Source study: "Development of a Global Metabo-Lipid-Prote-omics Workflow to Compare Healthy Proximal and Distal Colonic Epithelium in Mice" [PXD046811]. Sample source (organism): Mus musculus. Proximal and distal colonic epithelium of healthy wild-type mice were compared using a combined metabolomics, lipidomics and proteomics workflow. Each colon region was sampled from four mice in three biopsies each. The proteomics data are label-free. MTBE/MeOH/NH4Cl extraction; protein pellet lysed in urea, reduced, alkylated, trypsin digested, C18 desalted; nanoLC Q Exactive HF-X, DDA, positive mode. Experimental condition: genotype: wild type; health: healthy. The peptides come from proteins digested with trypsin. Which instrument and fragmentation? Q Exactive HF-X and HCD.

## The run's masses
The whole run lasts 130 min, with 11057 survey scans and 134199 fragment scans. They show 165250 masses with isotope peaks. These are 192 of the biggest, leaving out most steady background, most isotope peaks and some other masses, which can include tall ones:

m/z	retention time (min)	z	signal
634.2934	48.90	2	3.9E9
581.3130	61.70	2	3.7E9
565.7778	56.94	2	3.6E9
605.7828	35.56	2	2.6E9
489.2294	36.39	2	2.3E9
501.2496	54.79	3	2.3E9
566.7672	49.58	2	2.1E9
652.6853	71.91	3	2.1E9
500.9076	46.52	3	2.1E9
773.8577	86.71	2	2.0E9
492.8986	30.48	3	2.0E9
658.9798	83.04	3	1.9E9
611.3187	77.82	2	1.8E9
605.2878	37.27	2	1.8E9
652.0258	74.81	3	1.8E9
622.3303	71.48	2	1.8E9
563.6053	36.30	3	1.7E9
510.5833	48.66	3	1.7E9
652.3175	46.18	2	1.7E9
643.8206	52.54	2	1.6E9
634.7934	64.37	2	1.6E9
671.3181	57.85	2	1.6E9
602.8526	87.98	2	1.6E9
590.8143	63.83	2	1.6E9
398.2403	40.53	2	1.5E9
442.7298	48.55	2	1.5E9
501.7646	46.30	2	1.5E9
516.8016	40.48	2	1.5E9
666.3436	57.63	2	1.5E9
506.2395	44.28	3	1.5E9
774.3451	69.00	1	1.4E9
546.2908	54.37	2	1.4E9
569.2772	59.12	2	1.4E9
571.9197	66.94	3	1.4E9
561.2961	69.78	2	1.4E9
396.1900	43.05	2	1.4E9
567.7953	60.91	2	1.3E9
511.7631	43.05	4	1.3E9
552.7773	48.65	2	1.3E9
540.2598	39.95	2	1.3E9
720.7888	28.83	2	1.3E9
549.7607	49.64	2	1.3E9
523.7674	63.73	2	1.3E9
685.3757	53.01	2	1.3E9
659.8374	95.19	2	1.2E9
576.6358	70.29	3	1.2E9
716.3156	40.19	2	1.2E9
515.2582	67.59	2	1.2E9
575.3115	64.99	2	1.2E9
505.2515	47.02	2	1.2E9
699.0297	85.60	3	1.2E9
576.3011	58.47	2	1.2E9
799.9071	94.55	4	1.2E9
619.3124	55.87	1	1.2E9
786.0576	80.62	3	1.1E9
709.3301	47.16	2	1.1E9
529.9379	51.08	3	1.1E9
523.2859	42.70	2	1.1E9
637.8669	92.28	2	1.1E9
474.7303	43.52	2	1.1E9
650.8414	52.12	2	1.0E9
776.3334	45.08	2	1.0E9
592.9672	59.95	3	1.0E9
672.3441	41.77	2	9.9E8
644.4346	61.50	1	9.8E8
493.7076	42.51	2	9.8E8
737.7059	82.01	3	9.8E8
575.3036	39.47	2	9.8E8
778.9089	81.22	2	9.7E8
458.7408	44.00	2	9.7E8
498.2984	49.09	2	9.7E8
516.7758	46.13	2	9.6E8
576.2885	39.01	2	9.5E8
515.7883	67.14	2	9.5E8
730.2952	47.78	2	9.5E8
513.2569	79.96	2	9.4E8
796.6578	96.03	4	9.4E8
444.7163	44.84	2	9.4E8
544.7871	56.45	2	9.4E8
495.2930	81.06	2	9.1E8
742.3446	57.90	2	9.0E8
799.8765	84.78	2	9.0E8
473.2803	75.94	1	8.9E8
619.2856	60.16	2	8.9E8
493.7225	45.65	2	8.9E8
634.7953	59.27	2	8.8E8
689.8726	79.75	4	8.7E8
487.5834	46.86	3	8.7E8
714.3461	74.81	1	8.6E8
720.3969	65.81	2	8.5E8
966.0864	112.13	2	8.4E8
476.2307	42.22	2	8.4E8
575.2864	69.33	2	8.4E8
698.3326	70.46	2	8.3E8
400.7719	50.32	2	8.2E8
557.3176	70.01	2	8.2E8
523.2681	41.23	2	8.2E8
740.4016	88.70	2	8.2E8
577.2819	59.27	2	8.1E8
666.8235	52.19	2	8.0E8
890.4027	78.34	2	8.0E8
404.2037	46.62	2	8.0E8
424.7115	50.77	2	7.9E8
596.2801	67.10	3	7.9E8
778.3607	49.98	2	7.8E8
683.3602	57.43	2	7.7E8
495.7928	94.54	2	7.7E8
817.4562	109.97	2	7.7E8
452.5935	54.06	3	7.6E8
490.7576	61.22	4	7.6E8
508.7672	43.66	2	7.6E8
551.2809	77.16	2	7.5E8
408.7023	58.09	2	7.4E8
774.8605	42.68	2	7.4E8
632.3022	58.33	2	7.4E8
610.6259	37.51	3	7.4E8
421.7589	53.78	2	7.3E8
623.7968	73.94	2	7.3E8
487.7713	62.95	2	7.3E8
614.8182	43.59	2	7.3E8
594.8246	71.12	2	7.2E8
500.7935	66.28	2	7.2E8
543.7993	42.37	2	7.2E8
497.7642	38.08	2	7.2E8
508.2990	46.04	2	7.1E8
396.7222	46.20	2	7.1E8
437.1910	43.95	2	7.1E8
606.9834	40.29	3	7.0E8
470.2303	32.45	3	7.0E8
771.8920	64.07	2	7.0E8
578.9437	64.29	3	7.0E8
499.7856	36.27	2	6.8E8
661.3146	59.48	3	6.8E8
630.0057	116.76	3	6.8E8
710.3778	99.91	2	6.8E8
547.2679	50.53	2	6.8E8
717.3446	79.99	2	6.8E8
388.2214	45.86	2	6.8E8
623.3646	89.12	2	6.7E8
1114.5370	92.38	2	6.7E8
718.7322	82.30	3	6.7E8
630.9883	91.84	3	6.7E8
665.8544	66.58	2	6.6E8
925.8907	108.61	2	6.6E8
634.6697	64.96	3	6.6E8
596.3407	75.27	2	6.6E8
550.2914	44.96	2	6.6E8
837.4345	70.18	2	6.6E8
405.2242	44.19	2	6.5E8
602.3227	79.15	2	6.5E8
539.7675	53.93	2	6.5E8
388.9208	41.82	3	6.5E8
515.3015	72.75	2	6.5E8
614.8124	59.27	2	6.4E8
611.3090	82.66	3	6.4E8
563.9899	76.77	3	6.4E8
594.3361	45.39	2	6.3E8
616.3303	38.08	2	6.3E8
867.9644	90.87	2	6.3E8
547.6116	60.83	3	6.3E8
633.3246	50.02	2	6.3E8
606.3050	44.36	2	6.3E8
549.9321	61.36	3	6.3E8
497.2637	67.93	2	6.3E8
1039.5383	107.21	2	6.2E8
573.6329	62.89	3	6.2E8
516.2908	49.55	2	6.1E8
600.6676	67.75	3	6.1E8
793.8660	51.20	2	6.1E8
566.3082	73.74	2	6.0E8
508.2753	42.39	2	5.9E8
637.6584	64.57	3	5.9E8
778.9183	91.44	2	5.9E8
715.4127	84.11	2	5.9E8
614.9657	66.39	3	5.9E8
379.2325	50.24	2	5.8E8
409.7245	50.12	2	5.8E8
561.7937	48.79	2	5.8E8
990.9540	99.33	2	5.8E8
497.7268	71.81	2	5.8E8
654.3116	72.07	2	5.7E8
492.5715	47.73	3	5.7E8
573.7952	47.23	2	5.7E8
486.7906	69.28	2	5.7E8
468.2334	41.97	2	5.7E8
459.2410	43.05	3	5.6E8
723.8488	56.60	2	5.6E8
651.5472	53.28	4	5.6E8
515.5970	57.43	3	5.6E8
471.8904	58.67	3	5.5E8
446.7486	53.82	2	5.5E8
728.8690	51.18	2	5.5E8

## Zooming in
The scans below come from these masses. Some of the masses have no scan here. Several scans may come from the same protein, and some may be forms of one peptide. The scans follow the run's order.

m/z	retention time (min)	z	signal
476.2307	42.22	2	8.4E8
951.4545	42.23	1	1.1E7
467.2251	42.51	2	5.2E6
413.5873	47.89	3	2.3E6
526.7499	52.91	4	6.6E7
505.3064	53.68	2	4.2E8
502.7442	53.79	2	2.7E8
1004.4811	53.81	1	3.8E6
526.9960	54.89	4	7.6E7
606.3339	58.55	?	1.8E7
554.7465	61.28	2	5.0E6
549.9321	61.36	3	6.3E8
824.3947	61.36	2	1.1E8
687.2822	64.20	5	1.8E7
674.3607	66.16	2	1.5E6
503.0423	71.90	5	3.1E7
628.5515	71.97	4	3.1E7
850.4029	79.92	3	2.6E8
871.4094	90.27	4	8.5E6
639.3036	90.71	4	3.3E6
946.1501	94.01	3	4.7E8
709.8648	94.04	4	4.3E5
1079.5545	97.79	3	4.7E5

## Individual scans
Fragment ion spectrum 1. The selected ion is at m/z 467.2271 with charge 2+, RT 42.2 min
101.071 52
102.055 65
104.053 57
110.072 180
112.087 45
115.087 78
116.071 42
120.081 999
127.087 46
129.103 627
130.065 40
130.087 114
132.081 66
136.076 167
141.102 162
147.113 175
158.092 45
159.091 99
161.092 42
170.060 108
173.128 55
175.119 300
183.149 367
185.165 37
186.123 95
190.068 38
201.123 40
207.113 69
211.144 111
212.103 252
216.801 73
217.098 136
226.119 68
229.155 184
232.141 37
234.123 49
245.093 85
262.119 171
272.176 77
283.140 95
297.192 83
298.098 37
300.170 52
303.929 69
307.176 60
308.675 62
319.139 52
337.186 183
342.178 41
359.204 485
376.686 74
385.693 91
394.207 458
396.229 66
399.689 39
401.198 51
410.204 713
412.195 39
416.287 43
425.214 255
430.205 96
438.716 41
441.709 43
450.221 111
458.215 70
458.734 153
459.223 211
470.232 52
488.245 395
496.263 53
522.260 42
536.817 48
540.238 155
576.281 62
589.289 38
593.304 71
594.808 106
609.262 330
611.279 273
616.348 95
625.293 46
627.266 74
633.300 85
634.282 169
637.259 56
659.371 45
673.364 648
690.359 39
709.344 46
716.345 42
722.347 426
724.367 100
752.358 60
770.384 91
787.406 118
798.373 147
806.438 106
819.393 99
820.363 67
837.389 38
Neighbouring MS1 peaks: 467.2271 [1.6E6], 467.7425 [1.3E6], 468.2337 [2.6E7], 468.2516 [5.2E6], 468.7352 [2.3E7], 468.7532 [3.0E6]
Hits:
  GGPLS[Dehydrated]DSYR (0.85)
Source protein: Carbonic anhydrase 2 (Ca2, P00920)
Fragment ions: 410.20 (y7++), 394.21 (b5), 722.35 (y6), 609.26 (y5), 175.12 (y1), 425.21 (y3), 212.10 (b3), 337.19 (GPLS[Dehydrated] internal), 136.08 (immonium Y), 540.24 (y4), 819.39 (y7), 430.21 (y8-NH3++), 458.22 (p-H2O++), 307.18 (b4-H2O), 401.20 (y7-H2O++), 112.09 (immonium R-NH3), 158.09 (y1-NH3), 438.72 (y8++)

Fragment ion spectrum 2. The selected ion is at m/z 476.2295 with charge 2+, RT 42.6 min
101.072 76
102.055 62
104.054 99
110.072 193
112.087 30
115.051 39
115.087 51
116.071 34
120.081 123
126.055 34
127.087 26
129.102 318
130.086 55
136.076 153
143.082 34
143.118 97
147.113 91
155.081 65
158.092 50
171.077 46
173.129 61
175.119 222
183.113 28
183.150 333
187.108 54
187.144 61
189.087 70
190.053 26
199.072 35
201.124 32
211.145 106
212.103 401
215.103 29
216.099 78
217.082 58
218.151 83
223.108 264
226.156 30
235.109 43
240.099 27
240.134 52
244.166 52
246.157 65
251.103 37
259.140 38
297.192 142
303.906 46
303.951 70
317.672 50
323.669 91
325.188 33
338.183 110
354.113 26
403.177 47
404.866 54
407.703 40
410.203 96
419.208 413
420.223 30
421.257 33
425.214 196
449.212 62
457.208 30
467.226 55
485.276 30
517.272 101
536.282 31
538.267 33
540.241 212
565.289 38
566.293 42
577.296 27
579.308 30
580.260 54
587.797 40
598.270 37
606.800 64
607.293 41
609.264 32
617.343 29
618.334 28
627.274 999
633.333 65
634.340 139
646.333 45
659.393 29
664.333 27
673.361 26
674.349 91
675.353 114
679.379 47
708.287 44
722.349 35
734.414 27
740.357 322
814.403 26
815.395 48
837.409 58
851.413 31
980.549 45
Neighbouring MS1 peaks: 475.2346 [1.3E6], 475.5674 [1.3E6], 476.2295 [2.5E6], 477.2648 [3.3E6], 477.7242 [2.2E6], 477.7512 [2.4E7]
Relative to scan 1, the neutral mass is about 18.00 Da heavier. Recurring here: that scan's b3, y1, y3 and y4. Moved by the same mass, divided by the ion's charge: that scan's y5 to 627.27, y6 to 740.36, y7 to 837.41, y7++ to 419.21.
Hits:
  GGPLSDSYR (0.99)
Source protein: Carbonic anhydrase 2 (Ca2, P00920)
Fragment ions: 627.27 (y5), 419.21 (y7++), 212.10 (b3), 740.36 (y6), 175.12 (y1), 540.24 (y4), 425.21 (y3), 136.08 (immonium Y), 297.19 (a4), 338.18 (y2), 410.20 (y7-H2O++), 837.41 (y7), 467.23 (p-H2O++), 158.09 (y1-NH3), 115.05 (b2), 722.35 (y6-H2O), 325.19 (b4), 609.26 (y5-H2O), 112.09 (immonium R-NH3)

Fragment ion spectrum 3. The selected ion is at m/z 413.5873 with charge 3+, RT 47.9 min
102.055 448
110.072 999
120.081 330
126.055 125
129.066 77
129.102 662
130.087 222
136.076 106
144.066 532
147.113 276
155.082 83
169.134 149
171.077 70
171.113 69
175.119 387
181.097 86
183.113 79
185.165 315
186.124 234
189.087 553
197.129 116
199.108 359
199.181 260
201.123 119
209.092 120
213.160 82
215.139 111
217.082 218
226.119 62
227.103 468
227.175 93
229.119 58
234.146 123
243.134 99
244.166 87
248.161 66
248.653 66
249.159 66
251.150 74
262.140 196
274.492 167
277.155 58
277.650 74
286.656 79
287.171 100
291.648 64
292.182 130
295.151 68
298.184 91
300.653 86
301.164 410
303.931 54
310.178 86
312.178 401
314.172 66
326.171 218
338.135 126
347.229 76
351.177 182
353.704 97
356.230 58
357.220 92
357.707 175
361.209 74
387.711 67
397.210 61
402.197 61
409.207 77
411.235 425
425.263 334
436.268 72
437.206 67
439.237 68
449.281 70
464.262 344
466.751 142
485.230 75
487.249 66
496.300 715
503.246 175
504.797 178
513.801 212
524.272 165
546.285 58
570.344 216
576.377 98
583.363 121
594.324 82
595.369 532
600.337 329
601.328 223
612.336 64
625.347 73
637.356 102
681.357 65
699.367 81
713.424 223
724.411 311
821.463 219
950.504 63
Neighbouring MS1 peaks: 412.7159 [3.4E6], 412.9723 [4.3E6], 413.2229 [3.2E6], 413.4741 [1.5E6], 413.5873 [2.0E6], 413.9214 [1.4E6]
Hits:
  VLEALHSIKTK (0.99)
Source protein: Carbonic anhydrase 2 (Ca2, P00920)
Fragment ions: 110.07 (immonium H), 496.30 (b9++), 129.10 (y1-H2O), 102.06 (immonium E), 185.17 (a2), 147.11 (y1), 130.09 (y1-NH3), 570.34 (y10++), 513.80 (y9++), 504.80 (y9-H2O++), 576.38 (y5), 357.22 (y6++), 213.16 (b2), 449.28 (y8++), 248.16 (y2), 314.17 (LEA internal)
Probably co-isolated: DTGKTPVEPEVAIHR [z=4] - 175.12 (y1), 217.08 (b2), 312.18 (y2), 402.20 (b4), 425.26 (y3), 503.25 (b5), 595.37 (y5), 699.37 (b7), 724.41 (y6), 821.46 (y7), 950.50 (y8)

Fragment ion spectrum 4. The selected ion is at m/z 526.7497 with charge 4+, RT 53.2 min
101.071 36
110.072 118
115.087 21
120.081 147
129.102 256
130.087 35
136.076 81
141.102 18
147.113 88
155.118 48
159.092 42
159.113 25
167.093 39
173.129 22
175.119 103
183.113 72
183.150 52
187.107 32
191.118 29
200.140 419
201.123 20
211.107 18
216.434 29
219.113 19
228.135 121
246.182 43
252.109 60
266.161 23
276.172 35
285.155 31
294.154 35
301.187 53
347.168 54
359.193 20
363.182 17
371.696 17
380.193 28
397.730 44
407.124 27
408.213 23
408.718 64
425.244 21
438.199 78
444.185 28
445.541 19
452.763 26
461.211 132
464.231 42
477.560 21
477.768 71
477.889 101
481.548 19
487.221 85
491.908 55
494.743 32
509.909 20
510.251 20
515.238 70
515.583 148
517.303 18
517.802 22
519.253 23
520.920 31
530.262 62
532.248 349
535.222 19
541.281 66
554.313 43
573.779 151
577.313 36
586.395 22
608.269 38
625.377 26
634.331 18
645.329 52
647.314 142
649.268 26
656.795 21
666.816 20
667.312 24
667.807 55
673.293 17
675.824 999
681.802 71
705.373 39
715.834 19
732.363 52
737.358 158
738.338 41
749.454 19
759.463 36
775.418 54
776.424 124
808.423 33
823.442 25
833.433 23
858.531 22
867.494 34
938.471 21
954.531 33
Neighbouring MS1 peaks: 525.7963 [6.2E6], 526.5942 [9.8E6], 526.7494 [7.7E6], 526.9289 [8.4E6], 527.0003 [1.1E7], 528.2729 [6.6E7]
Hits:
  HNGPENWHKDFPIANGDR (0.99)
Source protein: Carbonic anhydrase 2 (Ca2, P00920)
Fragment ions: 532.25 (y5), 120.08 (immonium F), 461.21 (y4), 110.07 (immonium H), 175.12 (y1), 487.22 (b12+++), 681.80 (b11++), 252.11 (b2), 347.17 (y3), 645.33 (y6), 159.09 (immonium W), 608.27 (b10++), 444.19 (y4-NH3), 649.27 (b6), 535.22 (b5), 371.70 (y7++), 363.18 (y7-NH3++), 673.29 (b11-NH3++)

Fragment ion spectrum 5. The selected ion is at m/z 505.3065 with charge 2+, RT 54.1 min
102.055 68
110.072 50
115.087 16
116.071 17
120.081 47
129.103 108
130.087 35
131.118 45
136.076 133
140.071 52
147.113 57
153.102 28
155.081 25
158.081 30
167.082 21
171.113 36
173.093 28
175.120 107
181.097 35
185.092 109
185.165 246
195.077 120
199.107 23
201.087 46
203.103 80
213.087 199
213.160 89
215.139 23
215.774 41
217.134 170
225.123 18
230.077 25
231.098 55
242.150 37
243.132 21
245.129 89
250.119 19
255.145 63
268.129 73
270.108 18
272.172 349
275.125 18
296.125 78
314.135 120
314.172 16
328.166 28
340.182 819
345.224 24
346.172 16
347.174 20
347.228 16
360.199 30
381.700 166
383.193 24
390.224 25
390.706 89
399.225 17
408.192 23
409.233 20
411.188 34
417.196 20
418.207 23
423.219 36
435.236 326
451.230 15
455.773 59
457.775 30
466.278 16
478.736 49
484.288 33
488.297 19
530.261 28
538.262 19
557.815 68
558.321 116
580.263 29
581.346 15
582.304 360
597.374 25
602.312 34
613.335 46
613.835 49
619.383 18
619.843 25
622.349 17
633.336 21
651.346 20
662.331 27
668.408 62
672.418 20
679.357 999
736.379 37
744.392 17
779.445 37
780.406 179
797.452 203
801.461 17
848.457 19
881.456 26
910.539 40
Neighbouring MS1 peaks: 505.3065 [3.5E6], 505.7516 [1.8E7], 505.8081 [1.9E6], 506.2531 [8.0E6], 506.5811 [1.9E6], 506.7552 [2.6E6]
Relative to scan 3, this peptide measures about 229.14 Da lighter. Recurring here: scan 3's b2 and y1. Moved by the same mass, divided by the ion's charge: scan 3's y5 to 347.23 (y3 here), y9++ to 399.23 (y7++ here), y10++ to 455.77 (y8++ here).
Hits:
  VLEALHSIK (0.90)
Source protein: Carbonic anhydrase 2 (Ca2, P00920)
Fragment ions: 185.17 (a2), 797.45 (y7), 129.10 (y1-H2O), 213.16 (b2), 102.06 (immonium E), 668.41 (y6), 455.77 (y8++), 147.11 (y1), 110.07 (immonium H), 910.54 (y8), 779.45 (y7-H2O), 130.09 (y1-NH3), 484.29 (y4), 597.37 (y5), 390.22 (y7-H2O++), 399.23 (y7++), 347.23 (y3), 466.28 (y4-H2O)
Probably co-isolated: ETTPFYPR [z=2] - 175.12 (y1), 231.10 (b2), 272.17 (y2), 435.24 (y3), 582.30 (y4), 679.36 (y5), 780.41 (y6), 881.46 (y7)

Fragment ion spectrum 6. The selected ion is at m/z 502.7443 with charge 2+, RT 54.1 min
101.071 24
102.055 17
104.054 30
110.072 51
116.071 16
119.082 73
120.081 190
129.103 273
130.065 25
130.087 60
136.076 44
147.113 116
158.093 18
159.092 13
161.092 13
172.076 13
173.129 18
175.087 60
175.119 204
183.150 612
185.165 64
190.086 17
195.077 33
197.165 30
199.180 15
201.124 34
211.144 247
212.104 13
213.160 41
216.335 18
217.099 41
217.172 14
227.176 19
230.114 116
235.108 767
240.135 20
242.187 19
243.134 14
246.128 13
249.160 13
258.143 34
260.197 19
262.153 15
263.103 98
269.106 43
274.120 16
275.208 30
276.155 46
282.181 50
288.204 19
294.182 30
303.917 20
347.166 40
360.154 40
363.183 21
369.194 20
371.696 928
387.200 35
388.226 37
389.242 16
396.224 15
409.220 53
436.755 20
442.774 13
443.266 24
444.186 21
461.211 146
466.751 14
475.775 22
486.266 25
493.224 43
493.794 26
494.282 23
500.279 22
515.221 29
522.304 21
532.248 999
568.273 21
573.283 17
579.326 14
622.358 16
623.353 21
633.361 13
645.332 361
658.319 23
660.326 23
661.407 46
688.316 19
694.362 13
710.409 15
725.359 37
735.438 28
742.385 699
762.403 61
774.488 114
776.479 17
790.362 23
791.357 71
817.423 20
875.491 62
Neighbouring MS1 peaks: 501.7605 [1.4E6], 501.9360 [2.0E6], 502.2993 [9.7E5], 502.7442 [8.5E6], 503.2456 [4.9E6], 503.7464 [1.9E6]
Against scan 4, this peptide measures about 1099.50 Da lighter. The peaks in common include that scan's y1, y3, y4, y5, y6 and y7++.
Hits:
  DFPIANGDR (0.99)
Source protein: Carbonic anhydrase 2 (Ca2, P00920)
Fragment ions: 532.25 (y5), 371.70 (y7++), 235.11 (a2), 742.39 (y7), 183.15 (PI-CO internal), 645.33 (y6), 211.14 (PI internal), 175.12 (y1), 120.08 (immonium F), 461.21 (y4), 263.10 (b2), 282.18 (PIA internal), 360.15 (b3), 347.17 (y3), 725.36 (y7-NH3), 515.22 (y5-NH3), 658.32 (b6), 363.18 (y7-NH3++), 568.27 (PIANGD internal), 444.19 (y4-NH3), 158.09 (y1-NH3), 396.22 (PIAN internal)

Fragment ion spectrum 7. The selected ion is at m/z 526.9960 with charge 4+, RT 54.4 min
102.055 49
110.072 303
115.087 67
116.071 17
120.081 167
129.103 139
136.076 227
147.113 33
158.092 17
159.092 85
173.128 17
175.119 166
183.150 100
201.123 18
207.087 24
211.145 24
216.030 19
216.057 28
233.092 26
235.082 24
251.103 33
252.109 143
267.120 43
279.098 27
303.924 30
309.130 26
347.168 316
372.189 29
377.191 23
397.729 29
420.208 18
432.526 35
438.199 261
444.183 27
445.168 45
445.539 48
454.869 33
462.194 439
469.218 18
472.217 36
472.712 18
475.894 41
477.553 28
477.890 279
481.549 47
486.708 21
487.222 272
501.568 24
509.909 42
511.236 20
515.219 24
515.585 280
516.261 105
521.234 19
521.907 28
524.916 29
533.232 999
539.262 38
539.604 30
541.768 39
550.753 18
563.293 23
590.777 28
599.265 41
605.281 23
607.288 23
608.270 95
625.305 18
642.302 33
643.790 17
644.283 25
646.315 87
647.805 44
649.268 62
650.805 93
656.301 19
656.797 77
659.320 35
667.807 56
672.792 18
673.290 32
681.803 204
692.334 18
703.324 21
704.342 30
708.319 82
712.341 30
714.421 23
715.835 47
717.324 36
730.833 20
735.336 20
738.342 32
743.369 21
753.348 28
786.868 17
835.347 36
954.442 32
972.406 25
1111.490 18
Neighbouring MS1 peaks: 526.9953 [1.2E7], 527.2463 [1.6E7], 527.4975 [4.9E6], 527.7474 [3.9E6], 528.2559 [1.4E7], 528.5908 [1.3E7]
Against scan 4, this peptide measures about 0.99 Da heavier. Recurring here: scan 4's b2, b6, b10++, b11++, b12+++, y1 and y3. Shifted by that mass, divided by the ion's charge: that scan's y4 to 462.19, y5 to 533.23, y6 to 646.32, y7++ to 372.19.
Hits:
  HNGPENWHKDFPIAN[Deamidated]GDR (0.99)
Source protein: Carbonic anhydrase 2 (Ca2, P00920)
Fragment ions: 533.23 (y5), 462.19 (y4), 347.17 (y3), 110.07 (immonium H), 487.22 (b12+++), 681.80 (b11++), 120.08 (immonium F), 175.12 (y1), 252.11 (b2), 183.15 (PI-CO internal), 608.27 (b10++), 646.32 (y6), 159.09 (immonium W), 649.27 (b6), 102.06 (immonium E), 445.17 (y4-NH3), 267.12 (y5++), 599.27 (b10-H2O++), 835.35 (b7), 454.87 (b11+++), 673.29 (b11-NH3++), 372.19 (y7++), 524.92 (b13+++), 444.18 (y4-H2O), 309.13 (b3), 972.41 (b8), 644.28 (b17+++), 235.08 (b2-NH3), 515.22 (y5-H2O), 211.15 (PI internal), 486.71 (b8++), 743.37 (y7), 550.75 (b9++), 672.79 (b11-H2O++), 158.09 (y1-NH3), 786.87 (b13++)

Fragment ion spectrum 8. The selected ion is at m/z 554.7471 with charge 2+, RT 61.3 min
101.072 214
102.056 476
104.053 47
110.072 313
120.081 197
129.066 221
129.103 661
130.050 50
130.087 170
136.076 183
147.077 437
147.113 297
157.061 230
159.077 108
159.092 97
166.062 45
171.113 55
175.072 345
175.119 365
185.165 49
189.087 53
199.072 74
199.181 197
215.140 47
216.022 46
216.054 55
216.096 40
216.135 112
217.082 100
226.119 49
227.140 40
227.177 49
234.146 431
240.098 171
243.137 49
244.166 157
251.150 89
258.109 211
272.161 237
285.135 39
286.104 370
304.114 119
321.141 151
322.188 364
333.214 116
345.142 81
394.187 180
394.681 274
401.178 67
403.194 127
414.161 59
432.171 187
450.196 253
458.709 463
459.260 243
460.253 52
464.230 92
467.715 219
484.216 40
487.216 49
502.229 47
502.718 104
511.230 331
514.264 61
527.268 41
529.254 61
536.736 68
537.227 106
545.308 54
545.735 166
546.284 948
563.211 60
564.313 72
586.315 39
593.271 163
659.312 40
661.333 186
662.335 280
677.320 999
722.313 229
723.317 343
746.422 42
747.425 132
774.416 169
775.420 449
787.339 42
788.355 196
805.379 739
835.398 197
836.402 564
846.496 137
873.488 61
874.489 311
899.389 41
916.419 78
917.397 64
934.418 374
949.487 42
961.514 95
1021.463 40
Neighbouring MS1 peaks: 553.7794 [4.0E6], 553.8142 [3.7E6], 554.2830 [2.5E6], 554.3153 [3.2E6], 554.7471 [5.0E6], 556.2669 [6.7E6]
Hits:
  SSEQMSHFR (0.99)
Source protein: Carbonic anhydrase 2 (Ca2, P00920)
Fragment ions: 677.32 (y5), 546.28 (y4), 805.38 (y6), 102.06 (immonium E), 458.71 (y7-H2O++), 147.08 (a2), 934.42 (y7), 286.10 (b3-H2O), 175.12 (y1), 322.19 (y2), 175.07 (b2), 511.23 (y8++), 110.07 (immonium H), 394.68 (y6-NH3++), 157.06 (b2-H2O), 467.72 (y7++), 101.07 (immonium Q), 258.11 (EQ internal), 120.08 (immonium F), 788.36 (y6-NH3), 432.17 (b4), 394.19 (y6-H2O++), 240.10 (EQ-H2O internal), 403.19 (y6++), 304.11 (b3), 502.72 (y8-NH3++), 217.08 (SE internal), 345.14 (SEQ internal), 916.42 (y7-H2O), 199.07 (SE-H2O internal), 917.40 (y7-NH3), 529.25 (y4-NH3), 563.21 (b5), 414.16 (b4-H2O), 189.09 (SE-CO internal), 104.05 (immonium M), 502.23 (y8-H2O++), 659.31 (y5-H2O), 1021.46 (y8), 285.14 (HF internal)

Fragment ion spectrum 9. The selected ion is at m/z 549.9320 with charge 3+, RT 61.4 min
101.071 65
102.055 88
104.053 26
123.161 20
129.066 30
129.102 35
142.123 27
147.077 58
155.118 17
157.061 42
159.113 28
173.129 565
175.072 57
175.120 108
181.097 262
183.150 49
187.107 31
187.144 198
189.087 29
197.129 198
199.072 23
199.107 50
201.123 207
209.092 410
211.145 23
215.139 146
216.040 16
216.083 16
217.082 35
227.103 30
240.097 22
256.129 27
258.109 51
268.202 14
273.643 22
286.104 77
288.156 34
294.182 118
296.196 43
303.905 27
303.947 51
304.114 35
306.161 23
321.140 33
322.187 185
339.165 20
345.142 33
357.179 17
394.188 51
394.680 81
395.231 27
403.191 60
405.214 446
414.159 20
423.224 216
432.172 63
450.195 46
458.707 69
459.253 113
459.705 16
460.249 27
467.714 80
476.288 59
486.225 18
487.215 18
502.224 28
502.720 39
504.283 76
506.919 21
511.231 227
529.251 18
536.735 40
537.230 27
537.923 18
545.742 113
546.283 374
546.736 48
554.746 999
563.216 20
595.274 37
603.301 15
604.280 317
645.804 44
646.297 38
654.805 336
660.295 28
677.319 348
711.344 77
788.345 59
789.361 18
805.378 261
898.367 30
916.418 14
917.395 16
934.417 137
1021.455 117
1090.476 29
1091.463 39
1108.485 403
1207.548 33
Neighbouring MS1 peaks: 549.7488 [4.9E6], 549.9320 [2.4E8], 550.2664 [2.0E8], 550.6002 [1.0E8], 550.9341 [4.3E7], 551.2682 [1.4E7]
Compared with scan 8, the neutral mass is about 539.29 Da heavier. The peaks in common include that scan's y4, y5, y6, y6++, y7, y7++, y8 and y8++.
Hits:
  EPITVSSEQMSHFR (0.99)
Source protein: Carbonic anhydrase 2 (Ca2, P00920)
Fragment ions: 554.75 (y9++), 173.13 (TV-CO internal), 209.09 (b2-H2O), 1108.49 (y9), 546.28 (y4), 677.32 (y5), 654.81 (y11++), 604.28 (y10++), 805.38 (y6), 511.23 (y8++), 423.22 (b4-H2O), 201.12 (TV internal), 197.13 (IT-H2O internal), 187.14 (IT-CO internal), 322.19 (y2), 215.14 (IT internal), 934.42 (y7), 1021.46 (y8), 545.74 (y9-H2O++), 175.12 (y1), 102.06 (a1), 394.68 (y6-NH3++), 467.71 (y7++), 286.10 (SSE-H2O internal), 711.34 (y12++), 458.71 (y7-H2O++), 101.07 (immonium Q), 432.17 (SSEQ internal), 403.19 (y6++), 788.35 (y6-NH3), 147.08 (SS-CO internal), 175.07 (SS internal), 258.11 (EQ internal), 394.19 (y6-H2O++), 199.11 (a2), 183.15 (PI-CO internal), 645.80 (y11-H2O++), 157.06 (SS-H2O internal), 502.72 (y8-NH3++), 1091.46 (y9-NH3), 646.30 (y11-NH3++), 595.27 (y10-H2O++), 217.08 (SE internal), 304.11 (SSE internal), 288.16 (TVS internal), 1207.55 (y10), 345.14 (SEQ internal), 187.11 (VS internal), 227.10 (b2), 1090.48 (y9-H2O), 189.09 (SE-CO internal), 159.11 (VS-CO internal), 660.30 (y5-NH3), 502.22 (y8-H2O++), 104.05 (immonium M), 199.07 (SE-H2O internal), 211.15 (PI internal), 273.64 (y4++), 240.10 (EQ-H2O internal), 506.92 (y13+++), 339.17 (y5++), 529.25 (y4-NH3), 917.40 (y7-NH3), 916.42 (y7-H2O)

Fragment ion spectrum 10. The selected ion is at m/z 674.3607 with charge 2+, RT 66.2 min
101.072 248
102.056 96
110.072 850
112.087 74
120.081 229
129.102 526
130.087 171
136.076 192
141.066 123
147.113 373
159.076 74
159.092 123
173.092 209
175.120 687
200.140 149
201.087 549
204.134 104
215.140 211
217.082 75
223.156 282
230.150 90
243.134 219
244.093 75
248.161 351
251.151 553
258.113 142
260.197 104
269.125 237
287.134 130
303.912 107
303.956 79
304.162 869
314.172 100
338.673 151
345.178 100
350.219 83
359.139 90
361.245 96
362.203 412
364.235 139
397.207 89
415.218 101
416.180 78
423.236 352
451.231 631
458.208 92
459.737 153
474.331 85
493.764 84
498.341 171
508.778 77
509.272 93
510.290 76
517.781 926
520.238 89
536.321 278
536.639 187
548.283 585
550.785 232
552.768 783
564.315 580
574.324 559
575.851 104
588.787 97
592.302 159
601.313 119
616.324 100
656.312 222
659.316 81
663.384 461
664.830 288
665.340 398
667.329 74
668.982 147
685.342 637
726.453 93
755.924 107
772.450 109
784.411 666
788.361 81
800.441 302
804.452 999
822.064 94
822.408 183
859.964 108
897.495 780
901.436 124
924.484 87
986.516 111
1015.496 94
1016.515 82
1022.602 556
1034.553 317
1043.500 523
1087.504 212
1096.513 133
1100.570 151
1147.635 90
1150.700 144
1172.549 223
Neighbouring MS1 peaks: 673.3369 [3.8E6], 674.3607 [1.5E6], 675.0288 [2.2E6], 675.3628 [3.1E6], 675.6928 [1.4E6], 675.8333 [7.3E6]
Hits:
  AELHLVHWNTK (0.99)
Source protein: Carbonic anhydrase 2 (Ca2, P00920)
Fragment ions: 517.78 (y8++), 110.07 (immonium H), 897.50 (y7), 784.41 (y6), 685.34 (y5), 451.23 (b4), 548.28 (y4), 564.32 (b5), 574.32 (y9++), 251.15 (LH internal), 201.09 (b2), 129.10 (y1-H2O), 663.38 (b6), 362.20 (y3), 147.11 (y1), 423.24 (a4), 248.16 (y2), 1034.55 (y8), 800.44 (b7), 223.16 (LH-CO internal), 536.32 (a5), 550.79 (b9++), 243.13 (EL internal), 215.14 (EL-CO internal), 173.09 (a2), 130.09 (y1-NH3), 592.30 (b10-H2O++), 1100.57 (b9), 364.24 (LHL internal), 159.09 (immonium W), 601.31 (b10++), 986.52 (b8), 772.45 (a7), 314.17 (b3), 345.18 (y3-NH3), 102.06 (immonium E), 509.27 (y8-NH3++), 1147.64 (y9), 230.15 (y2-H2O), 493.76 (b8++), 350.22 (HLV internal), 508.78 (y8-H2O++), 667.33 (y5-H2O)

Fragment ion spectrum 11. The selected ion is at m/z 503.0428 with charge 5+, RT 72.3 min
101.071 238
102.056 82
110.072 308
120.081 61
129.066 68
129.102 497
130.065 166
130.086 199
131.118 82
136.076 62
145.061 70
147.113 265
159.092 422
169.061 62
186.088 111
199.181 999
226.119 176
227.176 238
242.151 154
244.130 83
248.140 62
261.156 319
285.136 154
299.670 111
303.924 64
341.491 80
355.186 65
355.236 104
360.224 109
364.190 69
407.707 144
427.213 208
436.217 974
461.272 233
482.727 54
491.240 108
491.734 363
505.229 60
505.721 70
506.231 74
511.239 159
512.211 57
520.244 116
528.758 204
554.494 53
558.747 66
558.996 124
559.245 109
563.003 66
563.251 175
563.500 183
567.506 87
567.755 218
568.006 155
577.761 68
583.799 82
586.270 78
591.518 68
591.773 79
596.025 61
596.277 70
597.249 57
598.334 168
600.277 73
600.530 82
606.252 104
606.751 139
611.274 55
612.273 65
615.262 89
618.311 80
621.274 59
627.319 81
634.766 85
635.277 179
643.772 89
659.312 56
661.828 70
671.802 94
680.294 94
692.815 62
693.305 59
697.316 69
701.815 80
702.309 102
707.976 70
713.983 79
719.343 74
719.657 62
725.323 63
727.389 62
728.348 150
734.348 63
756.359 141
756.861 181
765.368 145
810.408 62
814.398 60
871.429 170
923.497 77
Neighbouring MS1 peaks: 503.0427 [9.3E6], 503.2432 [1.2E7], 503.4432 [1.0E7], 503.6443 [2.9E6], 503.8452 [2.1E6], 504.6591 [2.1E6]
Hits:
  LIQFHFHWGSSDGQGSEHTVNK (0.99)
Source protein: Carbonic anhydrase 2 (Ca2, P00920)
Fragment ions: 199.18 (a2), 436.22 (y8++), 129.10 (y1-H2O), 159.09 (immonium W), 491.73 (y9-NH3++), 261.16 (y2), 110.07 (immonium H), 147.11 (y1), 101.07 (immonium Q), 227.18 (b2), 461.27 (y4), 427.21 (y8-H2O++), 528.76 (y10++), 130.09 (y1-NH3), 756.86 (b13++), 871.43 (y8), 598.33 (y5), 285.14 (FH internal), 242.15 (IQ internal), 728.35 (b12++), 407.71 (y7++), 520.24 (y10-NH3++), 299.67 (y5++), 186.09 (GQ internal), 360.22 (y3), 491.24 (y9-H2O++), 355.24 (b3), 244.13 (y2-NH3), 102.06 (immonium E), 583.80 (b9++), 627.32 (b10++), 618.31 (b10-H2O++), 701.82 (y14++), 586.27 (y11++), 923.50 (b7), 719.34 (b12-H2O++), 661.83 (b11-H2O++), 145.06 (GS internal), 364.19 (y6++), 577.76 (y11-NH3++), 355.19 (y6-H2O++), 692.82 (y14-H2O++), 719.66 (y19+++), 120.08 (immonium F), 621.27 (y12-NH3++), 693.31 (y14-NH3++)

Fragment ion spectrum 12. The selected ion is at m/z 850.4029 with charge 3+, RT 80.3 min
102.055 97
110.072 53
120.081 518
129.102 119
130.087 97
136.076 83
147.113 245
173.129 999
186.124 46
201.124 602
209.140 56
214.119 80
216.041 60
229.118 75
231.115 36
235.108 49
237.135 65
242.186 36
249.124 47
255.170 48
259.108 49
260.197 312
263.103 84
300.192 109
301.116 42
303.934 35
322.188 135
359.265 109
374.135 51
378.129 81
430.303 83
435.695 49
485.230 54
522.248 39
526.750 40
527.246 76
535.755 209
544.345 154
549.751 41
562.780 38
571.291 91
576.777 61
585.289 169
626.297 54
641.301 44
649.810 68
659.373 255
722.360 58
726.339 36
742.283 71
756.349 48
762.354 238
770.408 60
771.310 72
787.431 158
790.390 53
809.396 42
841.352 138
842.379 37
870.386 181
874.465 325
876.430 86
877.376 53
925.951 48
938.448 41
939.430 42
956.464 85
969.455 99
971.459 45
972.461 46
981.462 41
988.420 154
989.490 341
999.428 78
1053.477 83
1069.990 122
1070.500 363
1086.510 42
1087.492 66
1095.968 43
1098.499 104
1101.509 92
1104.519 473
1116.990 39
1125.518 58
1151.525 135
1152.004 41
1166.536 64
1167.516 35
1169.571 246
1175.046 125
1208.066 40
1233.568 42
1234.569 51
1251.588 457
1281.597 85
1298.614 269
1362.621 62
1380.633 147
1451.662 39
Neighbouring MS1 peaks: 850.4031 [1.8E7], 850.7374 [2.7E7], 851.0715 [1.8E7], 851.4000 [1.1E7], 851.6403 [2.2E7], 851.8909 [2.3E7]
Hits:
  SIVNNGHSFNVEFDDSQDNAVLK (0.99)
Source protein: Carbonic anhydrase 2 (Ca2, P00920)
Fragment ions: 173.13 (a2), 201.12 (b2), 120.08 (immonium F), 1104.52 (y10), 1251.59 (y11), 1070.50 (b10), 989.49 (y9), 874.47 (y8), 260.20 (y2), 1298.61 (b12), 659.37 (y6), 1169.57 (b11), 147.11 (y1), 535.76 (b10++), 787.43 (y7), 544.35 (y5), 1380.63 (y12), 1175.05 (y21++), 129.10 (y1-H2O), 300.19 (b3), 359.27 (y3), 130.09 (y1-NH3), 102.06 (immonium E), 956.46 (b9), 1281.60 (b12-NH3), 263.10 (FD internal), 1053.48 (b10-NH3), 430.30 (y4), 378.13 (FDD internal), 214.12 (VN internal), 527.25 (b10-NH3++), 229.12 (VE internal), 649.81 (b12++), 1087.49 (y10-NH3), 1166.54 (y21-NH3++), 1362.62 (y12-H2O), 576.78 (b11-NH3++), 770.41 (y7-NH3), 722.36 (b7), 1125.52 (y20++), 626.30 (y11++), 110.07 (immonium H), 1234.57 (y11-NH3), 235.11 (SF internal), 186.12 (VN-CO internal), 972.46 (y9-NH3), 641.30 (b12-NH3++), 1095.97 (b20++), 1086.51 (y10-H2O), 939.43 (b9-NH3), 301.12 (DNA internal), 809.40 (b8), 1233.57 (y11-H2O), 938.45 (b9-H2O), 526.75 (b10-H2O++), 1116.99 (y20-NH3++), 242.19 (y2-H2O)

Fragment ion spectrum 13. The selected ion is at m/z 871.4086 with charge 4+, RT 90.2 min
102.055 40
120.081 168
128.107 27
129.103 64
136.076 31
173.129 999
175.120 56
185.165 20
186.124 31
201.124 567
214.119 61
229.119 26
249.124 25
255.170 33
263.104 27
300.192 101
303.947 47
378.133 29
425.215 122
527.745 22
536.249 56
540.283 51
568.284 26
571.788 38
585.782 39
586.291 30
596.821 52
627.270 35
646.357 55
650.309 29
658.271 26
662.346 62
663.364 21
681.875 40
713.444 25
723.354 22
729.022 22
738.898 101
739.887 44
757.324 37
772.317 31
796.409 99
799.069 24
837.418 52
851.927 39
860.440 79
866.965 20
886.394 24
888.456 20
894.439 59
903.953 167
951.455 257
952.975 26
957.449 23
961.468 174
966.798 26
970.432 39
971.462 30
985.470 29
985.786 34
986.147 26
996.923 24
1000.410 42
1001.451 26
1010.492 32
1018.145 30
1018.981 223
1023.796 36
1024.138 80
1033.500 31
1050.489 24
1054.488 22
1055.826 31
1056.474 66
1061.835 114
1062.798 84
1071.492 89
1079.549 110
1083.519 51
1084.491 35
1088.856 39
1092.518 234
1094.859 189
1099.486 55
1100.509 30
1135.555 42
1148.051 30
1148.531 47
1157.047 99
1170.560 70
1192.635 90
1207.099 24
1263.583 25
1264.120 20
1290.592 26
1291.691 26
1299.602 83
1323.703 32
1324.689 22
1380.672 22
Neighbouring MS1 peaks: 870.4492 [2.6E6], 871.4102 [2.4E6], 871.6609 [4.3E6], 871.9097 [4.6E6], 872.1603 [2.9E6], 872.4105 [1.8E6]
Against scan 2, this peptide measures about 2531.16 Da heavier. The peaks in common include that scan's y1, y3, y5 and y7.
Hits:
  SIVNN[Deamidated]GHSFNVEFDDSQDNAVLKGGPLSDSYR (0.80)
  SIVN[Deamidated]NGHSFNVEFDDSQDNAVLKGGPLSDSYR (0.15)
Same sequence; the site is what is uncertain.
Source protein: Carbonic anhydrase 2 (Ca2, P00920)
Fragment ions (first sequence): 173.13 (a2), 201.12 (b2), 951.46 (y9), 1092.52 (y20++), 1018.98 (y19++), 961.47 (y18++), 120.08 (immonium F), 903.95 (y17++), 425.22 (y3), 1079.55 (y10), 300.19 (b3), 738.90 (y14++), 796.41 (y15++), 1157.05 (y21++), 1192.64 (y11), 1071.49 (b10), 1299.60 (b12), 1024.14 (y28+++ 13C), 860.44 (y16++), 1170.56 (b11), 214.12 (VN internal), 894.44 (y8), 175.12 (y1), 536.25 (b10++), 646.36 (y12++), 837.42 (y7), 596.82 (y11++), 540.28 (y10++), 1083.52 (y20-H2O++), 1148.53 (y21-NH3++), 681.88 (y13++), 102.06 (immonium E), 585.78 (b11++), 851.93 (y16-NH3++), 1023.80 (y28+++), 627.27 (y5), 136.08 (immonium Y), 186.12 (KG internal), 586.29 (b6), 1148.05 (y21-H2O++), 378.13 (FDD internal), 985.47 (y27+++), 650.31 (b12++), 263.10 (FD internal), 1291.69 (y12), 229.12 (VE internal), 568.28 (b6-H2O), 1263.58 (y23++), 957.45 (b9), 723.35 (b7)

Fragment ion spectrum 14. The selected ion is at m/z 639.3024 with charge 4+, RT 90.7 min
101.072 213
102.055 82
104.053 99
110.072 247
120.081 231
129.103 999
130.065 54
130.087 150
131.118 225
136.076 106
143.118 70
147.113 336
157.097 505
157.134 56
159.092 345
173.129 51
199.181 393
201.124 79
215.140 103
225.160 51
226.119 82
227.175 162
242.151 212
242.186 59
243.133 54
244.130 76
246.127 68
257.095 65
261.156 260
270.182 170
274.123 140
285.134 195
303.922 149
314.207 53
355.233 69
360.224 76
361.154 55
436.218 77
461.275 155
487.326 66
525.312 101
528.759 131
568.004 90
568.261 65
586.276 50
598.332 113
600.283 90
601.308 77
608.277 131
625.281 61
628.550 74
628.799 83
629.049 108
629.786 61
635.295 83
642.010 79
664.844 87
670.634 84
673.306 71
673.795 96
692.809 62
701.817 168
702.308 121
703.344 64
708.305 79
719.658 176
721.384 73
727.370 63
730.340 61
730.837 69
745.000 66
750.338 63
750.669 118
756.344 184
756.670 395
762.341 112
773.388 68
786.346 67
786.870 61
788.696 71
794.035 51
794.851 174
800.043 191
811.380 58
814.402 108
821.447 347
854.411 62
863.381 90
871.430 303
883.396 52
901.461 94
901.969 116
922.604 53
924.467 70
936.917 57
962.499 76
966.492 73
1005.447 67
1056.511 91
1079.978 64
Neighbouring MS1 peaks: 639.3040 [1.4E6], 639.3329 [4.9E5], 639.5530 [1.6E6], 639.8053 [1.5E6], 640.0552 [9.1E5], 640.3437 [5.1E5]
Relative to scan 11, the neutral mass is about 43.00 Da heavier. Recurring here: that scan's y4, y5, y8, y8++, y10++, y11++, y14++ and y19+++. Moved by the same mass: that scan's b2 to 270.18, b7 to 966.49.
Hits:
  [Carbamyl]-LIQFHFHWGSSDGQGSEHTVNK (0.85)
Source protein: Carbonic anhydrase 2 (Ca2, P00920)
Fragment ions: 129.10 (a1), 157.10 (b1), 159.09 (immonium W), 147.11 (y1), 871.43 (y8), 261.16 (y2), 110.07 (immonium H), 120.08 (immonium F), 101.07 (immonium Q), 242.15 (IQ internal), 285.13 (FH internal), 800.04 (y21+++), 719.66 (y19+++), 794.85 (y15++), 270.18 (b2), 701.82 (y14++), 461.28 (y4), 130.09 (y1-NH3), 528.76 (y10++), 608.28 (HFHW internal), 598.33 (y5), 762.34 (y20+++), 814.40 (y7), 1056.51 (y10), 600.28 (y21++++), 863.38 (y16++), 670.63 (y18+++), 102.06 (immonium E), 201.12 (TV internal), 436.22 (y8++), 360.22 (y3), 244.13 (y2-NH3), 966.49 (b7), 673.31 (y13++), 1005.45 (y18++), 786.35 (y15-NH3++), 727.37 (y6), 692.81 (y14-H2O++), 854.41 (y8-NH3), 629.79 (y12++), 242.19 (a2), 936.92 (y17++), 243.13 (y6+++), 173.13 (TV-CO internal), 586.28 (y11++)

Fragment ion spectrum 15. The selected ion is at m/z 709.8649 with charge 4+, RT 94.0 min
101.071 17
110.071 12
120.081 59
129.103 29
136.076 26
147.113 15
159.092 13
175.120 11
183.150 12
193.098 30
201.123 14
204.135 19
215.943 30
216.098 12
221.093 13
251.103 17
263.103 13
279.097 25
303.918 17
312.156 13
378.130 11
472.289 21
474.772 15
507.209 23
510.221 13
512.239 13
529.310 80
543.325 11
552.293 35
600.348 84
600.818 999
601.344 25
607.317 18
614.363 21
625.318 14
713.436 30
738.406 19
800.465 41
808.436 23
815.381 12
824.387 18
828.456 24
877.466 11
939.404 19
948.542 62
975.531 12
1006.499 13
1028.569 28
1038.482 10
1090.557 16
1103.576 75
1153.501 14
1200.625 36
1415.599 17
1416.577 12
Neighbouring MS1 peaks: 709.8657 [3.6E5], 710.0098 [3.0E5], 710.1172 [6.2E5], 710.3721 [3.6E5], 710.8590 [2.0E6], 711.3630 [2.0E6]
Hits:
  QSPVDIDTATAQHDPALQPLLISYDK (0.90)
Source protein: Carbonic anhydrase 2 (Ca2, P00920)
Fragment ions: 948.54 (y8), 129.10 (y1-H2O), 136.08 (immonium Y), 738.41 (y6), 824.39 (b16++), 607.32 (y5-H2O), 101.07 (a1), 1090.56 (y20-NH3++), 474.77 (y8++), 147.11 (y1), 625.32 (y5), 510.22 (b5-NH3), 512.24 (y4), 110.07 (immonium H), 815.38 (b16-H2O++), 216.10 (b2)

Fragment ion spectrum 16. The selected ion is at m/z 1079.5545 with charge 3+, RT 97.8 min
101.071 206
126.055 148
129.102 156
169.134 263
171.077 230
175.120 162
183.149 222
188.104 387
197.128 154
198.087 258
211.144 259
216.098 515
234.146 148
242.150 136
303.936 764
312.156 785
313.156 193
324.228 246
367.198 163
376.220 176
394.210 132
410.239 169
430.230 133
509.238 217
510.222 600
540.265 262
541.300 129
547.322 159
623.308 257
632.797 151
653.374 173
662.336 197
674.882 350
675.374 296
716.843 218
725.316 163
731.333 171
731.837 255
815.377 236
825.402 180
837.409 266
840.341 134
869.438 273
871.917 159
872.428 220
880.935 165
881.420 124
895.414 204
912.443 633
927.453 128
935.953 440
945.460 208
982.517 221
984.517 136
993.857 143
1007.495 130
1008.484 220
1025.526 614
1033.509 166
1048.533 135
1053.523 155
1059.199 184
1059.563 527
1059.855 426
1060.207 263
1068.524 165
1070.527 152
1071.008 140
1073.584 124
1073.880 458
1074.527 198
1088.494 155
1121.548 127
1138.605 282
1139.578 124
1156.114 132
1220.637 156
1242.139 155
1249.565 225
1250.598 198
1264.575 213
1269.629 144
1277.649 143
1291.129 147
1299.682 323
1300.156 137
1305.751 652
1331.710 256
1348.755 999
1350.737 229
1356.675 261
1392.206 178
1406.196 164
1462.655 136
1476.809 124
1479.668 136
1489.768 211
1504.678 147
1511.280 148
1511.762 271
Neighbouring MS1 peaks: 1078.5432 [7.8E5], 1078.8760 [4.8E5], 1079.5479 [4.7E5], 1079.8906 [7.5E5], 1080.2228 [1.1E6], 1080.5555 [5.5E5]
Hits:
  QSPVDIDTATAQHDPALQPLLISYDK[Carbamyl]AASK (0.40)
Source protein: Carbonic anhydrase 2 (Ca2, P00920), if the peptide is right
Fragment ions: 1348.76 (y12), 312.16 (PVD internal), 912.44 (y8), 1025.53 (y9), 510.22 (b5-NH3), 216.10 (b2), 1073.88 (p-NH3+++), 935.95 (b18-H2O++), 188.10 (a2), 674.88 (y12++), 1138.61 (y10), 169.13 (PV-CO internal), 540.27 (PVDID internal), 211.14 (PL internal), 198.09 (b2-H2O), 623.31 (b6-NH3), 1331.71 (y12-NH3), 731.84 (b14-NH3++), 324.23 (PLL internal), 815.38 (b16-H2O++), 183.15 (PL-CO internal), 1008.48 (y9-NH3), 872.43 (b17-NH3++), 509.24 (b5-H2O), 101.07 (a1), 895.41 (y8-NH3), 662.34 (y6), 313.16 (b3), 825.40 (y7), 376.22 (y4), 731.33 (b14-H2O++), 410.24 (PALQ internal), 880.94 (b17++), 871.92 (b17-H2O++), 547.32 (y5), 129.10 (y1-H2O), 197.13 (PV internal), 1511.28 (y28++), 234.15 (y2), 1462.66 (b14-NH3), 1479.67 (b14), 242.15 (LQ internal), 394.21 (b4-H2O), 927.45 (b9), 1476.81 (y13)

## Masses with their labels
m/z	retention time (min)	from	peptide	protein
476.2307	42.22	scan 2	GGPLSDSYR	Ca2
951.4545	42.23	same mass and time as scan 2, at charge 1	GGPLSDSYR	Ca2
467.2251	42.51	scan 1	GGPLS[Dehydrated]DSYR	Ca2
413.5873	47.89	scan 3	VLEALHSIKTK	Ca2
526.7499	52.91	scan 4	HNGPENWHKDFPIANGDR	Ca2
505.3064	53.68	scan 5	VLEALHSIK	Ca2
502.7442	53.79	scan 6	DFPIANGDR	Ca2
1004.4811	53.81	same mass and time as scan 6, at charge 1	DFPIANGDR	Ca2
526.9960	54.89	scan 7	HNGPENWHKDFPIAN[Deamidated]GDR	Ca2
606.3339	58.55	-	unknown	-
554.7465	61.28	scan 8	SSEQMSHFR	Ca2
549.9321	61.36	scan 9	EPITVSSEQMSHFR	Ca2
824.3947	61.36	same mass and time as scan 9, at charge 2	EPITVSSEQMSHFR	Ca2
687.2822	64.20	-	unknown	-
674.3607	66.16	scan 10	AELHLVHWNTK	Ca2
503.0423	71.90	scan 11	LIQFHFHWGSSDGQGSEHTVNK	Ca2
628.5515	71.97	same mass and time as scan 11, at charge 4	LIQFHFHWGSSDGQGSEHTVNK	Ca2
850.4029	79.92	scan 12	SIVNNGHSFNVEFDDSQDNAVLK	Ca2
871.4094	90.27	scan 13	SIVNN[Deamidated]GHSFNVEFDDSQDNAVLKGGPLSDSYR (site uncertain)	Ca2
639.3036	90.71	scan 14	[Carbamyl]-LIQFHFHWGSSDGQGSEHTVNK	Ca2
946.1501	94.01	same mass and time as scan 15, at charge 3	QSPVDIDTATAQHDPALQPLLISYDK	Ca2
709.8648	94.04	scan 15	QSPVDIDTATAQHDPALQPLLISYDK	Ca2
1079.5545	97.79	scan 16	QSPVDIDTATAQHDPALQPLLISYDK[Carbamyl]AASK (only a guess)	Ca2, if the peptide is right

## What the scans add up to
- Scans 1, 2, 3, 4, 5, 6, 7, 8, 9, 10, 11, 12, 13, 14 and 15: 12 peptides of Carbonic anhydrase 2 (Ca2, P00920). These scans cover residues 10-53, 58-111, 116-126, 159-169 and 213-226 of its 260 residues. Scan 16 may belong here too.